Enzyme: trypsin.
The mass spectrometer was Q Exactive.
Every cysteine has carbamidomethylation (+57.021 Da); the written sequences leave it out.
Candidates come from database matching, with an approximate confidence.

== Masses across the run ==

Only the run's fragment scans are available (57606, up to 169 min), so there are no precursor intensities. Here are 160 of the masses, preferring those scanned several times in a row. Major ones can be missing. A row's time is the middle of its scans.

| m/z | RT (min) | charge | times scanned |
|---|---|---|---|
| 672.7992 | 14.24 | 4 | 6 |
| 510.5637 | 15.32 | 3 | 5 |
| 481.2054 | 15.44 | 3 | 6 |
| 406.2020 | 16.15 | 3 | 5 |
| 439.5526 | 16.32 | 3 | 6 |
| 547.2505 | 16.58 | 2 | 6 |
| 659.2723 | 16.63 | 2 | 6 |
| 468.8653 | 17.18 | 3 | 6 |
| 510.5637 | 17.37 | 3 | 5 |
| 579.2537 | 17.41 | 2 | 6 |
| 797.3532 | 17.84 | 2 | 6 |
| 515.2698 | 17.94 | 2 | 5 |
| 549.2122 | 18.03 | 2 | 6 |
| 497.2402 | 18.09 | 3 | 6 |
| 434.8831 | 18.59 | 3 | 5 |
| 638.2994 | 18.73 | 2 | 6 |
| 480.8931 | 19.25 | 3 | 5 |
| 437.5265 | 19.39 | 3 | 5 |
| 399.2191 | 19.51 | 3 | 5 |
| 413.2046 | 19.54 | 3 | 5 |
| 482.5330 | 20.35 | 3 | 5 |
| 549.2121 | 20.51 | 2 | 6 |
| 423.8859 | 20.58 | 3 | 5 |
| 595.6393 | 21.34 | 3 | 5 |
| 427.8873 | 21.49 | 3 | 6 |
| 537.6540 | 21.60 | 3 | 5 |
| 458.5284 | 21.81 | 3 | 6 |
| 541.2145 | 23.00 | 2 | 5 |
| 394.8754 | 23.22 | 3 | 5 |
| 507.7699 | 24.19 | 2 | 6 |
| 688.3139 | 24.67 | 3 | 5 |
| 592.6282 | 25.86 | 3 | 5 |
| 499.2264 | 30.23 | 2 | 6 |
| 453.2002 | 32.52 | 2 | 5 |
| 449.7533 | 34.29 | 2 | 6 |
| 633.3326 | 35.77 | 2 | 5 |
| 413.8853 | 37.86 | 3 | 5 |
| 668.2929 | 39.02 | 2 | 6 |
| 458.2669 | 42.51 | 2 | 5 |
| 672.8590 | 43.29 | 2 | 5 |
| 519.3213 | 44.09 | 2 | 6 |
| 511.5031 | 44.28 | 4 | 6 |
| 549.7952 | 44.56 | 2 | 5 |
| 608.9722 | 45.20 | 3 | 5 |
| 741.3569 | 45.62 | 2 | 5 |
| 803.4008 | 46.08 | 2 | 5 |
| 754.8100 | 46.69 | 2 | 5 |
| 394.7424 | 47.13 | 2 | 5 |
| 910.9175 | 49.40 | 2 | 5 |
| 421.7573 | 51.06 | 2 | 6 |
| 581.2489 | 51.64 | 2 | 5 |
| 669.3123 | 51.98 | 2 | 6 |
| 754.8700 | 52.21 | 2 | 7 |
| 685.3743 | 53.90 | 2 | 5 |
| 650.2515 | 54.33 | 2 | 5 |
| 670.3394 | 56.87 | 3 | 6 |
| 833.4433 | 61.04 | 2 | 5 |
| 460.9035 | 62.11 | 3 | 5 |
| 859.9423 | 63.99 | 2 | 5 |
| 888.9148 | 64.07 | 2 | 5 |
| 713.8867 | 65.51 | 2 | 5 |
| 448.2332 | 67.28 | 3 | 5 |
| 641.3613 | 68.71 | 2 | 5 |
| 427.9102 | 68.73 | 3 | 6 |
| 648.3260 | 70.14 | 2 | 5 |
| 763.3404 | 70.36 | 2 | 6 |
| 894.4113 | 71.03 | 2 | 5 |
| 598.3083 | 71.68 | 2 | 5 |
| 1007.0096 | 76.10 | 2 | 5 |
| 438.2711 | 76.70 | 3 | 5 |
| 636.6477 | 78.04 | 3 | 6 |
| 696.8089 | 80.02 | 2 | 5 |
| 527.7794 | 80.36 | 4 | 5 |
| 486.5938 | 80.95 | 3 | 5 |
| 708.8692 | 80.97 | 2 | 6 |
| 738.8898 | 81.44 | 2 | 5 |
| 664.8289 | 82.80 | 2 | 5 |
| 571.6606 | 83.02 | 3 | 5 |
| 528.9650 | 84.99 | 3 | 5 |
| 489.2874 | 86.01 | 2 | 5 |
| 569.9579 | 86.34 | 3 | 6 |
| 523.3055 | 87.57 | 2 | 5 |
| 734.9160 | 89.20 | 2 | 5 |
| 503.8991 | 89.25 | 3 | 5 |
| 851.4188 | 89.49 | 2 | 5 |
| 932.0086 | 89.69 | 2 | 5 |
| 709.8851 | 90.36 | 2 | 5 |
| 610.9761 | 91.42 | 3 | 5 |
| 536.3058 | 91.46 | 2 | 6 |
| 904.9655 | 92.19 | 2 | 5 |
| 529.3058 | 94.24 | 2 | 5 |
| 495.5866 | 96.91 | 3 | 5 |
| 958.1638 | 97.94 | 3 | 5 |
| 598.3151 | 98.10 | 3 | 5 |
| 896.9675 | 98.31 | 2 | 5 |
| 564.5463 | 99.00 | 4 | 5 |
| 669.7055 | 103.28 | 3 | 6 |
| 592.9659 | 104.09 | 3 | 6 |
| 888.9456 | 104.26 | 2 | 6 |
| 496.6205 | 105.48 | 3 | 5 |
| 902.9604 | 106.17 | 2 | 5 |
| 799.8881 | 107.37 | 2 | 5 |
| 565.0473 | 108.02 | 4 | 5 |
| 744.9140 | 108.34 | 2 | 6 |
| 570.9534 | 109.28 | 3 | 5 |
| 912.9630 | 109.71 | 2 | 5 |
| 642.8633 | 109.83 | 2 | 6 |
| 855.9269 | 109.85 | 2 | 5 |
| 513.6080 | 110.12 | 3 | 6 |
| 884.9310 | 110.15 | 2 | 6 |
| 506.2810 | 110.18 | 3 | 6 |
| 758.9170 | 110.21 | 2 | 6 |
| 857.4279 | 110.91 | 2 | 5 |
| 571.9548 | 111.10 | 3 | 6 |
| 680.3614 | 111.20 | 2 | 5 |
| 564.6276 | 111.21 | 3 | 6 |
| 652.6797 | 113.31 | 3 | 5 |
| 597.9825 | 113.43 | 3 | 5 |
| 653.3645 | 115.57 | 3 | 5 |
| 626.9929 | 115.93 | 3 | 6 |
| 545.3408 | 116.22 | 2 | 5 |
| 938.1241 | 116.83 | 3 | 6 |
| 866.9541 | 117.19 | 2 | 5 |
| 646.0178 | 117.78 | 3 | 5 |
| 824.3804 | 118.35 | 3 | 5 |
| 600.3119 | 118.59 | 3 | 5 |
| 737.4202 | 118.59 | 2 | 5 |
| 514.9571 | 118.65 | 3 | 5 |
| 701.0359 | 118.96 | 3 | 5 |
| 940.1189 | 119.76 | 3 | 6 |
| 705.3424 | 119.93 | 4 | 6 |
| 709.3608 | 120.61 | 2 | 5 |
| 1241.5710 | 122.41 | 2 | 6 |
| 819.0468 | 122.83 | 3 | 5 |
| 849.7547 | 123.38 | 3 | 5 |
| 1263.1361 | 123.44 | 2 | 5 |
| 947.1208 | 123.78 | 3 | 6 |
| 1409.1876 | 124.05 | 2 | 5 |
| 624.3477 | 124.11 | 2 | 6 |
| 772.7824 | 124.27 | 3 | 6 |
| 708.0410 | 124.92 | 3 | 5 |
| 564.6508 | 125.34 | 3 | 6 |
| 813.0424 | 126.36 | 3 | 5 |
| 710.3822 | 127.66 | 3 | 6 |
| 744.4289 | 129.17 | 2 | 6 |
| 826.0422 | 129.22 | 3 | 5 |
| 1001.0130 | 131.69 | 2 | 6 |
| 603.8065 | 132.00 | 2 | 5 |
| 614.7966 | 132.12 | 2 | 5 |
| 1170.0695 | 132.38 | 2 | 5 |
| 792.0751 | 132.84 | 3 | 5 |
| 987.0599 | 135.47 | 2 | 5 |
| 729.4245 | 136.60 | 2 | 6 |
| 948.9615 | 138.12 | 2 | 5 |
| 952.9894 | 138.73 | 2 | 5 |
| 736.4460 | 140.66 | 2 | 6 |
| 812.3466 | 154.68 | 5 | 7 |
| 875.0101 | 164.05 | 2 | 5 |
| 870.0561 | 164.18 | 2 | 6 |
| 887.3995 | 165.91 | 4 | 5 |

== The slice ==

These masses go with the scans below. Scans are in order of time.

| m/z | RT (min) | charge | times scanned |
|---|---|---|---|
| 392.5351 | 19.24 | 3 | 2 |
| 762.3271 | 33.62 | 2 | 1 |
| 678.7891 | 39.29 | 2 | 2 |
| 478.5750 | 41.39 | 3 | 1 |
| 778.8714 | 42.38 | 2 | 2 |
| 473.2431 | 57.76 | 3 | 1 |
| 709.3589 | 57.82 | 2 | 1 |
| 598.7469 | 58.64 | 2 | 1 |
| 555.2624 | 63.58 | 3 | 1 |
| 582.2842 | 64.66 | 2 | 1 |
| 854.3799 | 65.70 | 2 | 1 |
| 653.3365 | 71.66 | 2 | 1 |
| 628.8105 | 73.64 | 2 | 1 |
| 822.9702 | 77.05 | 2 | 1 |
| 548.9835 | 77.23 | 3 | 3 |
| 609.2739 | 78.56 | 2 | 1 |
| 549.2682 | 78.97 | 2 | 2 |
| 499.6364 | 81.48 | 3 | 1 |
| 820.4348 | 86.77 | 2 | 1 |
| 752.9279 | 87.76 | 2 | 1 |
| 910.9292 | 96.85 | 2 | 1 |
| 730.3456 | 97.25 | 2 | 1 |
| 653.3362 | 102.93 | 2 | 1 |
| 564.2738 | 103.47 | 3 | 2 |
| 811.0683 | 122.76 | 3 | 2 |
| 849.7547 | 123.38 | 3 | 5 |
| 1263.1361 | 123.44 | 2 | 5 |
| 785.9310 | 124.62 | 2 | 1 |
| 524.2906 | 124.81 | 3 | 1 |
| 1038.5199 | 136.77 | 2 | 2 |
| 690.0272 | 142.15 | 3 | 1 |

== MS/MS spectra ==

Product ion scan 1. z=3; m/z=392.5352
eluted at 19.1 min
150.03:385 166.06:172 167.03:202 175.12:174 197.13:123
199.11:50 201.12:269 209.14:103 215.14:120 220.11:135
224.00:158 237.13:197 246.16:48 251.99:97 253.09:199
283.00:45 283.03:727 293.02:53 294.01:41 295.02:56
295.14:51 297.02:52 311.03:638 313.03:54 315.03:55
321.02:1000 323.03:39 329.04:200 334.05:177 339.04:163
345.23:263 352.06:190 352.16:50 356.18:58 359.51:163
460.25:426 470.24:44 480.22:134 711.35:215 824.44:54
Explained peaks: 175.12 is y1; 246.16 is y2; 345.23 is y3; 460.25 is y4; 711.35 is y7; 356.18 is y7 2+; 824.44 is y8; 470.24 is y9 2+; 359.51 is y10 3+; 237.13 is b2; 352.16 is b3; 209.14 is a2
First choice: VHDLGGHDVAR, confident, 99%

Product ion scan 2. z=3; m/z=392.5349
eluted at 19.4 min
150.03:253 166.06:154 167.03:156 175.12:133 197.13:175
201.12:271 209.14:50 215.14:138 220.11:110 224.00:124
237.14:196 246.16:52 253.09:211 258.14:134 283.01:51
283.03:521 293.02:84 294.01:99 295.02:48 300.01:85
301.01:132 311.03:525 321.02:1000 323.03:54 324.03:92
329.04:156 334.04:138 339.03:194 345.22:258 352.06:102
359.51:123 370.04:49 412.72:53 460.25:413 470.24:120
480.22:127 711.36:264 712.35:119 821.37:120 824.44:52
The same precursor as scan 1 and at about the same time. The peaks in common include that scan's y1, y2, y3, y4, y7, y8, y9 2+ and y10 3+.
Explained peaks: 175.12 is y1; 246.16 is y2; 345.22 is y3; 460.25 is y4; 711.36 is y7; 824.44 is y8; 412.72 is y8 2+; 470.24 is y9 2+; 359.51 is y10 3+; 237.14 is b2; 209.14 is a2
First choice: VHDLGGHDVAR, confident, 99%

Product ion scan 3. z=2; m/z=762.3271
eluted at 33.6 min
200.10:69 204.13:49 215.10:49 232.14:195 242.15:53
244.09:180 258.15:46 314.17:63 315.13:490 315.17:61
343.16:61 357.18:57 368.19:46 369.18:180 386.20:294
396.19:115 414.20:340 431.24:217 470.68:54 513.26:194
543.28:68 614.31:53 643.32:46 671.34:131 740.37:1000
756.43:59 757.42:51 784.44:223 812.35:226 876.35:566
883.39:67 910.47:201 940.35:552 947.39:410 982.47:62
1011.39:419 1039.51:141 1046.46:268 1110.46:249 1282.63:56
Explained peaks: 232.14 is y2; 940.35 is y8; 470.68 is y8 2+; 1011.39 is y9; 1110.46 is y10; 200.10 is b3; 315.13 is b4; 414.20 is b5; 513.26 is b6; 876.35 is y8-CH4SO; 947.39 is y9-CH4SO; 1046.46 is y10-CH4SO; 396.19 is b5-H2O; 386.20 is a5; 244.09 is GAD internal; 314.17 is DVV internal; 343.16 is GADV internal
First choice: AGADVVAPSDM(ox)M(ox)DGR, fairly confident, 90%

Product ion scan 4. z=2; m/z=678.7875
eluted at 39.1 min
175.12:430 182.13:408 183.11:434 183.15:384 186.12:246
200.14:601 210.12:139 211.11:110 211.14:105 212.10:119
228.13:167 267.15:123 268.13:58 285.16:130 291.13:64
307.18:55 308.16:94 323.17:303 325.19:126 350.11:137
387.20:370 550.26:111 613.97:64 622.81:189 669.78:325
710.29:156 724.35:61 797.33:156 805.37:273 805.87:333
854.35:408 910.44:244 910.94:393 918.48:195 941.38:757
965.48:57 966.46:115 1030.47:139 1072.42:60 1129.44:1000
Explained peaks: 175.12 is y1; 387.20 is y3; 550.26 is y4; 710.29 is y5; 797.33 is y6; 854.35 is y7; 941.38 is y8; 1072.42 is y9; 1129.44 is y10; 228.13 is b2; 285.16 is b3; 210.12 is b2-H2O; 211.11 is b2-NH3; 267.15 is b3-H2O; 268.13 is b3-NH3; 200.14 is a2; 669.78 is precursor-H2O 2+
First choice: QVGMSGSCYPDR, confident, 99%

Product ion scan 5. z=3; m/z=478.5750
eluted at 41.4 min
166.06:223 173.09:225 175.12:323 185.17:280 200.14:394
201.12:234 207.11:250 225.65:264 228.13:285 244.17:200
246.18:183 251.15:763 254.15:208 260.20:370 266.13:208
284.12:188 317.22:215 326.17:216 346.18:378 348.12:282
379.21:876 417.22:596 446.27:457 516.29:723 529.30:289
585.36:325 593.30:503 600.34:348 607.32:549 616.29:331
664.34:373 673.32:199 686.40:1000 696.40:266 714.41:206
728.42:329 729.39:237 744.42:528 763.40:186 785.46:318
Explained peaks: 246.18 is y2; 317.22 is y3; 446.27 is y4; 593.30 is y5; 664.34 is y6; 251.15 is b2; 379.21 is b3; 607.32 is b5; 529.30 is y5-CH4SO; 600.34 is y6-CH4SO; 763.40 is y7-CH4SO; 348.12 is AM(ox)E internal
First choice: IHQVEYAM(ox)EAVK, confident, 99%

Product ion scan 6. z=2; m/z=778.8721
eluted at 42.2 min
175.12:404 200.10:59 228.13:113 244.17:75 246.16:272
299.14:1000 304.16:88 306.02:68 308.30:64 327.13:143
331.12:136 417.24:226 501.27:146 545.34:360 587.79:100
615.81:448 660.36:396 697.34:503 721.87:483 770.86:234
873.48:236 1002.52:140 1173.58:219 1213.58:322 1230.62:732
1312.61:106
Explained peaks: 175.12 is y1; 304.16 is y2; 417.24 is y3; 545.34 is y4; 660.36 is y5; 873.48 is y7; 1002.52 is y8; 1173.58 is y10; 1230.62 is y11; 615.81 is y11 2+; 697.34 is y12 2+; 327.13 is b2; 1213.58 is y11-NH3; 299.14 is a2
First choice: YYGGNENVDKIER, confident, 99%

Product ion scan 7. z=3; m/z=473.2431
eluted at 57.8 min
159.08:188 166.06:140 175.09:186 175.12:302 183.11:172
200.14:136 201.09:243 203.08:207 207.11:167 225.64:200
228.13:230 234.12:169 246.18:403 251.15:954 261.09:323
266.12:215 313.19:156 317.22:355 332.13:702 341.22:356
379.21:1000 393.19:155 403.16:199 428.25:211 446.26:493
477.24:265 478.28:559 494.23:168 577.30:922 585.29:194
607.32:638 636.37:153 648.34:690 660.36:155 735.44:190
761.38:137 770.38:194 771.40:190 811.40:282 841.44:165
Relative to scan 5, the neutral mass is about 16.00 Da lighter. Shared peaks include that scan's b2, b3, b5, y2, y3 and y4. Shifted by that mass: that scan's y5 to 577.30, y6 to 648.34.
Explained peaks: 246.18 is y2; 317.22 is y3; 446.26 is y4; 577.30 is y5; 648.34 is y6; 811.40 is y7; 251.15 is b2; 379.21 is b3; 478.28 is b4; 607.32 is b5; 770.38 is b6; 428.25 is y4-H2O; 175.09 is AM-CO internal; 200.14 is QV-CO internal; 201.09 is EA internal; 203.08 is AM internal; 228.13 is QV internal; 261.09 is ME internal; 266.12 is HQ internal; 332.13 is AME internal; 494.23 is HQVE internal
First choice: IHQVEYAMEAVK, confident, 99%

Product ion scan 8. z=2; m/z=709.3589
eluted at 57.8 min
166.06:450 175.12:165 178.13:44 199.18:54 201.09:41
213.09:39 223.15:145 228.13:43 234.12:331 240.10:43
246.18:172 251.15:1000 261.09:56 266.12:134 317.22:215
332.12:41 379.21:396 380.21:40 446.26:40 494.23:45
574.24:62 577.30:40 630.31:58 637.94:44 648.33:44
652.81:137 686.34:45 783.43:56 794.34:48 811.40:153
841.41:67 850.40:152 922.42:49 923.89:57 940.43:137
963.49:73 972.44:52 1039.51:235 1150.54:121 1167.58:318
Same neutral mass as scan 7, at another charge and at about the same time. The peaks in common include scan 7's b2, b3, y2, y3, y4, y5, y6 and y7.
Explained peaks: 246.18 is y2; 317.22 is y3; 446.26 is y4; 577.30 is y5; 648.33 is y6; 811.40 is y7; 940.43 is y8; 1039.51 is y9; 1167.58 is y10; 652.81 is y11 2+; 251.15 is b2; 379.21 is b3; 841.41 is b7; 972.44 is b8; 922.42 is y8-H2O; 1150.54 is y10-NH3; 223.15 is a2; 201.09 is EA internal; 228.13 is QV internal; 261.09 is ME internal; 266.12 is HQ internal; 332.12 is AME internal
First choice: IHQVEYAMEAVK, confident, 99%

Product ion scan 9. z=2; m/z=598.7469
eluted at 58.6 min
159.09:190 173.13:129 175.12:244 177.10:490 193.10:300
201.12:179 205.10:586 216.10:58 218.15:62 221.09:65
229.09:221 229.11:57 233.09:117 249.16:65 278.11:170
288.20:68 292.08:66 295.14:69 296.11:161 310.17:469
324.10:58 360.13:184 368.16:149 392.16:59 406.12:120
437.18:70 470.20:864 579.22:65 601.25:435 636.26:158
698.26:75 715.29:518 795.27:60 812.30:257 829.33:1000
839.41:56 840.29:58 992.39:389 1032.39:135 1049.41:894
Explained peaks: 310.17 is y2; 470.20 is y3; 601.25 is y4; 715.29 is y5; 829.33 is y6; 992.39 is y7; 1049.41 is y8; 205.10 is b2; 368.16 is b3; 698.26 is y5-NH3; 812.30 is y6-NH3; 579.22 is b5-NH3; 177.10 is a2; 193.10 is GY-CO internal; 221.09 is GY internal; 229.09 is NN internal; 278.11 is YN internal; 292.08 is MC internal; 296.11 is CY-CO internal; 324.10 is CY internal; 360.13 is NNM internal; 392.16 is YNN internal; 406.12 is NMC internal
First choice: FGYNNMCYK, confident, 99%

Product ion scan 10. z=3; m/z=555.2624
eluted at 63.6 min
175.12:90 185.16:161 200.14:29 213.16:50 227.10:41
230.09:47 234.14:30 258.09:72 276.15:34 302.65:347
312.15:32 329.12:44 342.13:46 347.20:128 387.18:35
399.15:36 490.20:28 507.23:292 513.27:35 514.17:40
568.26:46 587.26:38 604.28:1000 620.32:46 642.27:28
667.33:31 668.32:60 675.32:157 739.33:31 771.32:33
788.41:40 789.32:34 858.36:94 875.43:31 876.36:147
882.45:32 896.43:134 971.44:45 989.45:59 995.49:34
Explained peaks: 175.12 is y1; 347.20 is y3; 507.23 is y4; 604.28 is y5; 302.65 is y5 2+; 675.32 is y6; 788.41 is y7; 875.43 is y8; 399.15 is b4; 514.17 is b5; 642.27 is b6; 876.36 is b8; 989.45 is b9; 490.20 is y4-NH3; 587.26 is y5-NH3; 771.32 is b7-H2O; 858.36 is b8-H2O; 971.44 is b9-H2O; 227.10 is PE internal; 230.09 is PC-CO internal; 258.09 is PC internal; 329.12 is APC internal; 342.13 is PED internal
First choice: DGPEDKFSLAPCATR, confident, 99%

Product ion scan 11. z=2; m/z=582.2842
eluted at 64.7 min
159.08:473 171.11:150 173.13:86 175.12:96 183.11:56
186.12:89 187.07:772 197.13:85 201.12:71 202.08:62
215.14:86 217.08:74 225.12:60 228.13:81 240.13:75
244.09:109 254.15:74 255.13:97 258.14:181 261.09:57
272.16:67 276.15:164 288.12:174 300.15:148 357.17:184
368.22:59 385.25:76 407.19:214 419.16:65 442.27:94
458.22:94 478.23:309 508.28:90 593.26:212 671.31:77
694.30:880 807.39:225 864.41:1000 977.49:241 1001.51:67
Explained peaks: no assignments
First choice: no confident match

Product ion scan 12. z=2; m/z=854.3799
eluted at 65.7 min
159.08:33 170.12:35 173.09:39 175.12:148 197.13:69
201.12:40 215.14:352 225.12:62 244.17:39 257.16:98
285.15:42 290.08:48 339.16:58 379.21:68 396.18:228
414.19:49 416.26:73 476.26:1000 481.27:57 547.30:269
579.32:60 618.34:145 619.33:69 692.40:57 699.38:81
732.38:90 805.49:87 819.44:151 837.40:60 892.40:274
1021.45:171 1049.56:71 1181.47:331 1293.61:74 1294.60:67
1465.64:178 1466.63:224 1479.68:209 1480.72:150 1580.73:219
Explained peaks: 175.12 is y1; 379.21 is y3; 476.26 is y4; 547.30 is y5; 618.34 is y6; 732.38 is y7; 892.40 is y8; 1021.45 is y9; 1181.47 is y10; 1465.64 is y14; 414.19 is b5; 225.12 is b2-H2O; 339.16 is b4-H2O; 396.18 is b5-H2O; 215.14 is a2; 290.08 is CE internal
First choice: EIGGGICECNAAPGFR, confident, 99%

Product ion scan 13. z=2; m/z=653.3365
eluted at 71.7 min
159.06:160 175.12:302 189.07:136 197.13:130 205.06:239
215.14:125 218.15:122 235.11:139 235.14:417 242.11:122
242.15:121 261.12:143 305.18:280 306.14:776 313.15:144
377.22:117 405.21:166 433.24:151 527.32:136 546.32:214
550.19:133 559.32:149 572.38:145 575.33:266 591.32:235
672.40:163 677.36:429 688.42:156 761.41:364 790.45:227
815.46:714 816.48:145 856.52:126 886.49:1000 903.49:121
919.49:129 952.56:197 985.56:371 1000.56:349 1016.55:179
Explained peaks: 175.12 is y1; 575.33 is y5; 688.42 is y6; 816.48 is y7; 1000.56 is y9; 205.06 is b2; 886.49 is y8-NH3; 242.11 is b3-CH4SO; 313.15 is PSQ internal
First choice: GM(ox)TPSQIGVMLR, fairly confident, 90% / GMTPSQIGVM(ox)LR, doubtful, 5%
The site of the modification is ambiguous.

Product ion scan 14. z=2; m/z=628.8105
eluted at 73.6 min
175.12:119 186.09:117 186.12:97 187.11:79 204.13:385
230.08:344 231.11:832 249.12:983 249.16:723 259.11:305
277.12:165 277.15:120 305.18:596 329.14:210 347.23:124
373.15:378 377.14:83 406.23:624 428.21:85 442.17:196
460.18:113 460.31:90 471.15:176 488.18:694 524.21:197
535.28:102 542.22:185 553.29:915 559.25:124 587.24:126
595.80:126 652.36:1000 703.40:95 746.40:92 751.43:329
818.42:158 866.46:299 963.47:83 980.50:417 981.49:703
Explained peaks: 204.13 is y2; 305.18 is y3; 406.23 is y4; 553.29 is y5; 277.15 is y5 2+; 652.36 is y6; 751.43 is y7; 866.46 is y8; 980.50 is y9; 277.12 is b2; 186.12 is y2-H2O; 187.11 is y2-NH3; 535.28 is y5-H2O; 963.47 is y9-NH3; 259.11 is b2-H2O; 373.15 is b3-H2O; 488.18 is b4-H2O; 587.24 is b5-H2O; 249.12 is a2; 230.08 is ND internal; 329.14 is NDV internal; 377.14 is FND internal; 428.21 is NDVV internal
First choice: EFNDVVFTTGK, confident, 99%

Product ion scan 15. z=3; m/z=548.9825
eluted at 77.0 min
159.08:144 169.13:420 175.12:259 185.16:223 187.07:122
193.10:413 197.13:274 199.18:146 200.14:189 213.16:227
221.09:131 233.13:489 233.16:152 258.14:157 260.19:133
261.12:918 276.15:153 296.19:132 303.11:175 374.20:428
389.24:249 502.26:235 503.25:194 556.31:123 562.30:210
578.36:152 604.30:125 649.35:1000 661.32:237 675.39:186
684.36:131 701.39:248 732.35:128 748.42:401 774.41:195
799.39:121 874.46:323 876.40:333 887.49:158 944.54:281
Explained peaks: 276.15 is y2; 389.24 is y3; 649.35 is y5; 748.42 is y6; 944.54 is y8; 200.14 is b2; 701.39 is b6; 258.14 is y2-H2O; 556.31 is b5-NH3; 684.36 is b6-NH3; 296.19 is PVV internal; 374.20 is PYI internal; 502.26 is PYIQ internal; 503.25 is PYIE internal
First choice: AKPYIQPVVPYIEK, fairly confident, 90%

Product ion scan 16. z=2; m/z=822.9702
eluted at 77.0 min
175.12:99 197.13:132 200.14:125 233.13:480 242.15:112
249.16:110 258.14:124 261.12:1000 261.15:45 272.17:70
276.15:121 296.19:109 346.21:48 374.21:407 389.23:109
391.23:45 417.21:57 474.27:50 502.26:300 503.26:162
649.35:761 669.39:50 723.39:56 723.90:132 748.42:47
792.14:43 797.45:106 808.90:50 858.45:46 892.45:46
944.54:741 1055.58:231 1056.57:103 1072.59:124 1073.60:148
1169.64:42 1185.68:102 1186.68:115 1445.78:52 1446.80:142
Same neutral mass as scan 15, at another charge and at about the same time. Recurring here: scan 15's b2, y2, y3, y5, y6 and y8.
Explained peaks: 276.15 is y2; 389.23 is y3; 649.35 is y5; 748.42 is y6; 944.54 is y8; 1072.59 is y9; 1185.68 is y10; 1445.78 is y12; 723.39 is y12 2+; 200.14 is b2; 258.14 is y2-H2O; 1055.58 is y9-NH3; 296.19 is PVV internal; 374.21 is PYI internal; 502.26 is PYIQ internal; 669.39 is PVVPYI internal; 1073.60 is y9 iso1; 1186.68 is y10 iso1
First choice: AKPYIQPVVPYIEK, confident, 99%

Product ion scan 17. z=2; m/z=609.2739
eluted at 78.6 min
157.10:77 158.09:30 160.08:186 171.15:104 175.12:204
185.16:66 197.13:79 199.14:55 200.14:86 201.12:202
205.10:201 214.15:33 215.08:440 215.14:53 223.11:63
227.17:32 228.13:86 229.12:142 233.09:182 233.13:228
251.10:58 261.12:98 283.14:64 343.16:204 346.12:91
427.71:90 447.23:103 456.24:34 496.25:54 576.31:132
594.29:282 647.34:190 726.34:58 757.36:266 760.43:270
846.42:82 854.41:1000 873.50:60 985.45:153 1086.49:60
Explained peaks: 175.12 is y1; 447.23 is y4; 594.29 is y5; 757.36 is y6; 854.41 is y7; 427.71 is y7 2+; 985.45 is y8; 1086.49 is y9; 233.09 is b2; 158.09 is y1-NH3; 215.08 is b2-H2O; 346.12 is b3-H2O; 205.10 is a2; 233.13 is PY-CO internal; 261.12 is PY internal
First choice: MTMPYFSNAR, confident, 99%
Probable second peptide in the scan: DLNILASGGVTR/2 at m/z 608.34, with 229.12 is b2; 343.16 is b3; 456.24 is b4; 576.31 is y6; 647.34 is y7; 760.43 is y8

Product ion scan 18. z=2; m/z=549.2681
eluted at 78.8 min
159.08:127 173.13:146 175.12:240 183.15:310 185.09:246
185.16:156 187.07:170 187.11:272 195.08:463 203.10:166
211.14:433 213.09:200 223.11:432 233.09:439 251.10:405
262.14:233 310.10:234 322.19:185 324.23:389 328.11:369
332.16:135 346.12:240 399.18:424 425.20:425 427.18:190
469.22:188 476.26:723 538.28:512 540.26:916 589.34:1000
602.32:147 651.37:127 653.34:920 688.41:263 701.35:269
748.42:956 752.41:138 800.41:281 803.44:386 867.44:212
Explained peaks: no assignments
First choice: no reliable match

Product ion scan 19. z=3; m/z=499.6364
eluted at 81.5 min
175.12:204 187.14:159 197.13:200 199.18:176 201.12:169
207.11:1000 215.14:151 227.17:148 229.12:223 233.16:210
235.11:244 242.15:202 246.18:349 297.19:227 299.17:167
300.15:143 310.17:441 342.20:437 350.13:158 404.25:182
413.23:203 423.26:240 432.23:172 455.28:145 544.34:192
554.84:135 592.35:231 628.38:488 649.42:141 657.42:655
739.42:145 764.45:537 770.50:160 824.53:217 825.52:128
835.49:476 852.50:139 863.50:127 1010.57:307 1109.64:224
Explained peaks: 246.18 is y2; 404.25 is y4; 554.84 is y10 2+; 628.38 is y11 2+; 242.15 is b3
First choice: GAIFQRPPLISAVK, tentative, 45% / GALFQRPPLISAVK, tentative, 45%
Mass alone cannot separate the I and L versions.

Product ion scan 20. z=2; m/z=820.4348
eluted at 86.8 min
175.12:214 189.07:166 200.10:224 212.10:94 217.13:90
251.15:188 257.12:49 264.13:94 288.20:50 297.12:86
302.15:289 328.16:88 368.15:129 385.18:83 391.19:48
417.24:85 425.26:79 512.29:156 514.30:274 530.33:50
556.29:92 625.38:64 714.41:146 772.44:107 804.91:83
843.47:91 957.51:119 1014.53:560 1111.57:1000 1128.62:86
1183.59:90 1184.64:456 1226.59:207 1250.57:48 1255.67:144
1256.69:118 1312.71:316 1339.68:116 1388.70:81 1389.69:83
Explained peaks: 175.12 is y1; 288.20 is y2; 425.26 is y3; 512.29 is y4; 625.38 is y5; 772.44 is y6; 843.47 is y7; 957.51 is y8; 1014.53 is y9; 1184.64 is y11; 1255.67 is y12; 1312.71 is y13; 200.10 is b3; 328.16 is b4; 385.18 is b5; 368.15 is b5-NH3; 1111.57 is b13-NH3; 251.15 is HI internal; 257.12 is AQG internal
First choice: GAAQGAGLGNAFLSHIR, confident, 99%

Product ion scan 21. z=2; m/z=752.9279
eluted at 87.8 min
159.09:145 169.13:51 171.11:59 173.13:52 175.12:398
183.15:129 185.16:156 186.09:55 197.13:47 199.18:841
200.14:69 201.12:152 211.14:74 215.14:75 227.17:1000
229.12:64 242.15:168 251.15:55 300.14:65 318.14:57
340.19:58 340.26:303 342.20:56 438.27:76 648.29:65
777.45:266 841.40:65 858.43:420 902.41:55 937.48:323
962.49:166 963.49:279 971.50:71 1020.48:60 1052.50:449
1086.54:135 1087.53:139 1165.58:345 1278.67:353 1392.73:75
Explained peaks: 438.27 is y3; 777.45 is y6; 937.48 is y7; 1052.50 is y8; 1165.58 is y9; 1278.67 is y10; 227.17 is b2; 340.26 is b3; 199.18 is a2; 183.15 is PL-CO internal; 201.12 is LD-CO internal; 211.14 is PL internal; 229.12 is LD internal; 340.19 is PLE internal; 342.20 is LLD internal
First choice: ILLLDCPLEYKK, confident, 99%

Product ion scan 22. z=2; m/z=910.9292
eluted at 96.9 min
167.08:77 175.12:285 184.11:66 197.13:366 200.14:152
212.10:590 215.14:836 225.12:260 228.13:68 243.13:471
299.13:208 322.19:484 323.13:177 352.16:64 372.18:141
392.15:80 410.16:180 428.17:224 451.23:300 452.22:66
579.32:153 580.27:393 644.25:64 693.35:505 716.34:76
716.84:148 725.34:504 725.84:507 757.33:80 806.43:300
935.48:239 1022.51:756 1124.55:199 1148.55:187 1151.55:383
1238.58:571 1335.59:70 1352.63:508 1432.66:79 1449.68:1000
Explained peaks: 175.12 is y1; 322.19 is y2; 451.23 is y3; 580.27 is y4; 693.35 is y5; 806.43 is y6; 935.48 is y7; 1022.51 is y8; 1151.55 is y9; 1238.58 is y10; 1352.63 is y11; 1449.68 is y12; 725.34 is y12 2+; 243.13 is b2; 372.18 is b3; 1335.59 is y11-NH3; 1432.66 is y12-NH3; 716.34 is y12-H2O 2+; 716.84 is y12-NH3 2+; 225.12 is b2-H2O; 215.14 is a2; 184.11 is PN-CO internal; 212.10 is PN internal; 299.13 is PNS internal; 428.17 is EPNS internal; 644.25 is PNSESE internal; 725.84 is y12 2+ iso1
First choice: ELEPNSESEIIEEFR, confident, 99%

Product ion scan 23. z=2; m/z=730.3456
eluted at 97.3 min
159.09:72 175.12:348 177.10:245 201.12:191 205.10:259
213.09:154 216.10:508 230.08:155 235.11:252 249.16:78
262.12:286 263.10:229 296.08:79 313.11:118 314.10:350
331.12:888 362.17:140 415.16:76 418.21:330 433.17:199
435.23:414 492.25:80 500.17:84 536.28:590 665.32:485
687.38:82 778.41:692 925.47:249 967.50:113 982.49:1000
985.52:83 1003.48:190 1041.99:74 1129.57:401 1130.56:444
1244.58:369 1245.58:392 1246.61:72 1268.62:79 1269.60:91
Explained peaks: 175.12 is y1; 435.23 is y3; 536.28 is y4; 665.32 is y5; 778.41 is y6; 925.47 is y7; 982.49 is y8; 1129.57 is y9; 1244.58 is y10; 216.10 is b2; 331.12 is b3; 418.21 is y3-NH3; 313.11 is b3-H2O; 314.10 is b3-NH3; 177.10 is FG-CO internal; 205.10 is FG internal; 230.08 is ND internal; 235.11 is DF-CO internal; 263.10 is DF internal; 362.17 is TPY internal; 1130.56 is y9 iso1; 1245.58 is y10 iso1
First choice: TNDFGFLETPYR, confident, 99%

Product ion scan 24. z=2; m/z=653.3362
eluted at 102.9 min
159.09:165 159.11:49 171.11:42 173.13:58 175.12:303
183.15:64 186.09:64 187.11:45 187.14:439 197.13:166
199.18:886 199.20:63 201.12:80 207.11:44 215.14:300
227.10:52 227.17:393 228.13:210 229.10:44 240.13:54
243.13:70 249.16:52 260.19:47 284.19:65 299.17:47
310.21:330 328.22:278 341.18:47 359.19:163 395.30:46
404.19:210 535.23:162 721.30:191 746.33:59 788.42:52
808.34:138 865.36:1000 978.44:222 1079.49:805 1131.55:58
Explained peaks: 175.12 is y1; 404.19 is y4; 535.23 is y5; 721.30 is y6; 808.34 is y7; 865.36 is y8; 978.44 is y9; 1079.49 is y10; 227.17 is b2; 328.22 is b3; 1131.55 is b11; 310.21 is b3-H2O; 199.18 is a2; 171.11 is LG internal; 187.14 is LT-CO internal; 197.13 is LT-H2O internal; 215.14 is LT internal; 359.19 is TLGS internal; 159.09 is immonium W
First choice: LLTLGSWMGGDR, tentative, 50% / LITLGSWMGGDR, tentative, 50%
Mass alone cannot separate the I and L versions.

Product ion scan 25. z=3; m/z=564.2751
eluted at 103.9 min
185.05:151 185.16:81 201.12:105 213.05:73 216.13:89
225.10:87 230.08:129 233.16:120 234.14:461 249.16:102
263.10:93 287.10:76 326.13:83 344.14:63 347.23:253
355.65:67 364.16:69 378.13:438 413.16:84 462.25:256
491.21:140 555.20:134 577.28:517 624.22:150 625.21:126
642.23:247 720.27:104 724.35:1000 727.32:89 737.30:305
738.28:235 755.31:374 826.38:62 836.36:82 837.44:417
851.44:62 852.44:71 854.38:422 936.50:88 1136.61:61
Explained peaks: 234.14 is y2; 347.23 is y3; 462.25 is y4; 577.28 is y5; 1136.61 is y10; 230.08 is b2; 287.10 is b3; 555.20 is b5; 216.13 is y2-H2O; 213.05 is b2-NH3; 326.13 is GMH internal; 344.14 is DDL internal
First choice: DNGMHALVIYDDLSK, confident, 99%

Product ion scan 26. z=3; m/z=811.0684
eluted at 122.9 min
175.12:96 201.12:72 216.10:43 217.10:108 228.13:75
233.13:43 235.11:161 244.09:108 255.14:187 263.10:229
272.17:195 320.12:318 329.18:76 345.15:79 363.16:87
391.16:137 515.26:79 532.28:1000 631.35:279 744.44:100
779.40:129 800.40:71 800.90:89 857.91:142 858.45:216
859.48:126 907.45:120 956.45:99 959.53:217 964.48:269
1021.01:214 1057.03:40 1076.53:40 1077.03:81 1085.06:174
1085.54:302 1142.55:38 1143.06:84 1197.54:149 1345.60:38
Explained peaks: 175.12 is y1; 272.17 is y2; 532.28 is y4; 631.35 is y5; 744.44 is y6; 959.53 is y8; 800.40 is y13 2+; 857.91 is y14 2+; 907.45 is y15 2+; 964.48 is y16 2+; 1021.01 is y17 2+; 1085.06 is y19 2+; 1142.55 is y20 2+; 263.10 is b2; 320.12 is b3; 391.16 is b4; 1197.54 is b11; 255.14 is y2-NH3; 515.26 is y4-NH3; 1076.53 is y19-NH3 2+; 235.11 is a2; 363.16 is a4; 216.10 is TN internal; 228.13 is LN internal; 244.09 is DGA internal; 329.18 is TNL internal; 800.90 is y13 2+ iso1; 1077.03 is y19-NH3 2+ iso1; 1143.06 is y20 2+ iso1
First choice: FDGALNVDITEFQTNLVPYPR with a sodium ion in place of a proton (+21.982 Da) (unlocalised), tentative, 45% / FDGALNVDLTEFQTNLVPYPR + a sodium ion in place of a proton (+21.982 Da) (site open), tentative, 45%
Mass alone cannot separate the I and L versions.

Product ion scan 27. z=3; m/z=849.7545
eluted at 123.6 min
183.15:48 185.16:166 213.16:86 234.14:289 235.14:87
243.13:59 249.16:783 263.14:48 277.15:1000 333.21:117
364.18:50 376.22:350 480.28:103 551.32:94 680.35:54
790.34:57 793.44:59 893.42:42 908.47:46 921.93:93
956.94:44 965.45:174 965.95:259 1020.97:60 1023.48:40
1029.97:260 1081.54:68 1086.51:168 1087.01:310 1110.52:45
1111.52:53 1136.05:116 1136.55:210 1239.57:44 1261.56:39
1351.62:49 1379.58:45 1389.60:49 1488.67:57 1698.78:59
Explained peaks: 234.14 is y2; 213.16 is b2; 376.22 is b3; 965.45 is b17 2+; 1029.97 is b18 2+; 1086.51 is b19 2+; 956.94 is b17-NH3 2+; 1020.97 is b18-H2O 2+; 185.16 is a2; 965.95 is b17 2+ iso1; 1087.01 is b19 2+ iso1
First choice: VLYEMEGVPESVAREAFELAASK with a sodium ion in place of a proton (+21.982 Da) (unlocalised), tentative, 40%

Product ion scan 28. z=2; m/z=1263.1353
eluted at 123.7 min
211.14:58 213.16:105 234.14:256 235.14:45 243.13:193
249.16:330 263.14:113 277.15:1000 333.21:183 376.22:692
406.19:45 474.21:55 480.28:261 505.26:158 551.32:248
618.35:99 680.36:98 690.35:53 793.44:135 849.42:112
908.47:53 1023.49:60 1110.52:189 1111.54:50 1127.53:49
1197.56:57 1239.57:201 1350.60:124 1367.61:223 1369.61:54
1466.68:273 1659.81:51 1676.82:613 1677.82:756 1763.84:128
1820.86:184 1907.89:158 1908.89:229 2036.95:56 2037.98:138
Explained peaks: 234.14 is y2; 618.35 is y6; 213.16 is b2; 376.22 is b3; 505.26 is b4; 1907.89 is b17; 2036.95 is b18; 1908.89 is b17 iso1
First choice: VLYEMEGVPESVAREAFELAASK, fairly confident, 90%

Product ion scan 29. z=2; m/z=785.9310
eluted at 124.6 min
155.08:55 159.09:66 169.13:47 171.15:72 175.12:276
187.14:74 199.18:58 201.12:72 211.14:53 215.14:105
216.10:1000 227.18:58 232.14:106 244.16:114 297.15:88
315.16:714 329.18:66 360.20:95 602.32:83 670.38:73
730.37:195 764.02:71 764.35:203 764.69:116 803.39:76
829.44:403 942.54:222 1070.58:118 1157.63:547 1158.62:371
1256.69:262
Explained peaks: 175.12 is y1; 232.14 is y2; 360.20 is y3; 602.32 is y5; 730.37 is y6; 829.44 is y7; 942.54 is y8; 1070.58 is y9; 1157.63 is y10; 1256.69 is y11; 216.10 is b2; 315.16 is b3; 297.15 is b3-H2O; 329.18 is SQI internal
First choice: TNVVSQIVQELQGR, confident, 99%

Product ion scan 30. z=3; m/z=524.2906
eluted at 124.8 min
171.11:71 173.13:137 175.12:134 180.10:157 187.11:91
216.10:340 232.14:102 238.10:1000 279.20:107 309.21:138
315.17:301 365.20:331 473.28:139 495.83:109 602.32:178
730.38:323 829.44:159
Same neutral mass as scan 29, in a different charge state and at about the same time. Shared peaks include scan 29's b2, b3, y1, y2, y5, y6 and y7.
Explained peaks: 175.12 is y1; 232.14 is y2; 473.28 is y4; 602.32 is y5; 730.38 is y6; 829.44 is y7; 216.10 is b2; 315.17 is b3; 187.11 is VS internal
First choice: TNVVSQIVQELQGR, confident, 99%

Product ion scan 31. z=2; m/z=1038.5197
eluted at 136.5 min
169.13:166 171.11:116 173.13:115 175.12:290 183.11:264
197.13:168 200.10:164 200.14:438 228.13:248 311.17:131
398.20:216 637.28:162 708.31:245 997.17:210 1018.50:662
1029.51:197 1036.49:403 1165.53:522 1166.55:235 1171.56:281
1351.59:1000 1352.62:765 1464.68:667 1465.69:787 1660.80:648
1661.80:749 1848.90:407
Explained peaks: no assignments
First choice: unassigned

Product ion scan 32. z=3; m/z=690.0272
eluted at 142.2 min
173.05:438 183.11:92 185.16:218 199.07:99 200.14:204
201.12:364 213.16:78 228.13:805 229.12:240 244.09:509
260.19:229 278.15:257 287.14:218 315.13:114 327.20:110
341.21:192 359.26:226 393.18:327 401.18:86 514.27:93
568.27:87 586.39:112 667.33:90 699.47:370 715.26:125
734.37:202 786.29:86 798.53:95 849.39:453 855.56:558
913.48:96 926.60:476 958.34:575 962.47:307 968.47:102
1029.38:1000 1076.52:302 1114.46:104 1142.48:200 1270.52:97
Explained peaks: 260.19 is y2; 359.26 is y3; 586.39 is y5; 699.47 is y6; 798.53 is y7; 855.56 is y8; 926.60 is y9; 173.05 is b2; 244.09 is b3; 315.13 is b4; 958.34 is b10; 1029.38 is b11; 1270.52 is b14; 185.16 is VI-CO internal; 200.14 is IN-CO internal; 213.16 is VI internal; 228.13 is IN internal; 327.20 is VIN internal; 341.21 is INI internal
First choice: DGAAAQYGSDAIAGVINIVLK + a sodium ion in place of a proton (+21.982 Da) (site open), fairly confident, 90%

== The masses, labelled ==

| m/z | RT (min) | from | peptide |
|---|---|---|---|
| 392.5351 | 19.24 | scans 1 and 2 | VHDLGGHDVAR |
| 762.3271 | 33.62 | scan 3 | AGADVVAPSDM(ox)M(ox)DGR |
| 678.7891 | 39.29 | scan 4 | QVGMSGSCYPDR |
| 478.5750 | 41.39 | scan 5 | IHQVEYAM(ox)EAVK |
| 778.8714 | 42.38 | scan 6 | YYGGNENVDKIER |
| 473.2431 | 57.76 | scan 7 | IHQVEYAMEAVK |
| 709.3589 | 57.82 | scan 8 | IHQVEYAMEAVK |
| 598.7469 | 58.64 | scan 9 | FGYNNMCYK |
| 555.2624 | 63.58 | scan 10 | DGPEDKFSLAPCATR |
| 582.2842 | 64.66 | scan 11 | unassigned |
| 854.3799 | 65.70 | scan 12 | EIGGGICECNAAPGFR |
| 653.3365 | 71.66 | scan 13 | GM(ox)TPSQIGVMLR (site uncertain) |
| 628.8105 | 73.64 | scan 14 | EFNDVVFTTGK |
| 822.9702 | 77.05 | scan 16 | AKPYIQPVVPYIEK |
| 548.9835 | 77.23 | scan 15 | AKPYIQPVVPYIEK |
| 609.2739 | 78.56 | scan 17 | MTMPYFSNAR |
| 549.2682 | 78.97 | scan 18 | unassigned |
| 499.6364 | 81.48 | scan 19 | GAIFQRPPLISAVK (I or L uncertain) |
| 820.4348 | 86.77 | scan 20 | GAAQGAGLGNAFLSHIR |
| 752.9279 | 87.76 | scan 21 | ILLLDCPLEYKK |
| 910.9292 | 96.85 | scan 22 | ELEPNSESEIIEEFR |
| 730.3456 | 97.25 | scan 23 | TNDFGFLETPYR |
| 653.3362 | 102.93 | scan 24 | LLTLGSWMGGDR (I or L uncertain) |
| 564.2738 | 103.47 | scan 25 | DNGMHALVIYDDLSK |
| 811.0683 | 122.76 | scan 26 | FDGALNVDITEFQTNLVPYPR with a sodium ion in place of a proton (+21.982 Da); the site is not settled (I or L uncertain) |
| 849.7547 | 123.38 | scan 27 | VLYEMEGVPESVAREAFELAASK and a sodium ion in place of a proton (+21.982 Da), position not fixed by the fragments (only a guess) |
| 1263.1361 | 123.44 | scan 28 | VLYEMEGVPESVAREAFELAASK |
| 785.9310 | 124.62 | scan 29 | TNVVSQIVQELQGR |
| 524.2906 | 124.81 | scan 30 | TNVVSQIVQELQGR |
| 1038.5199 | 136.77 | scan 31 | unassigned |
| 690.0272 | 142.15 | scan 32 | DGAAAQYGSDAIAGVINIVLK with a sodium ion in place of a proton (+21.982 Da); the site is not settled |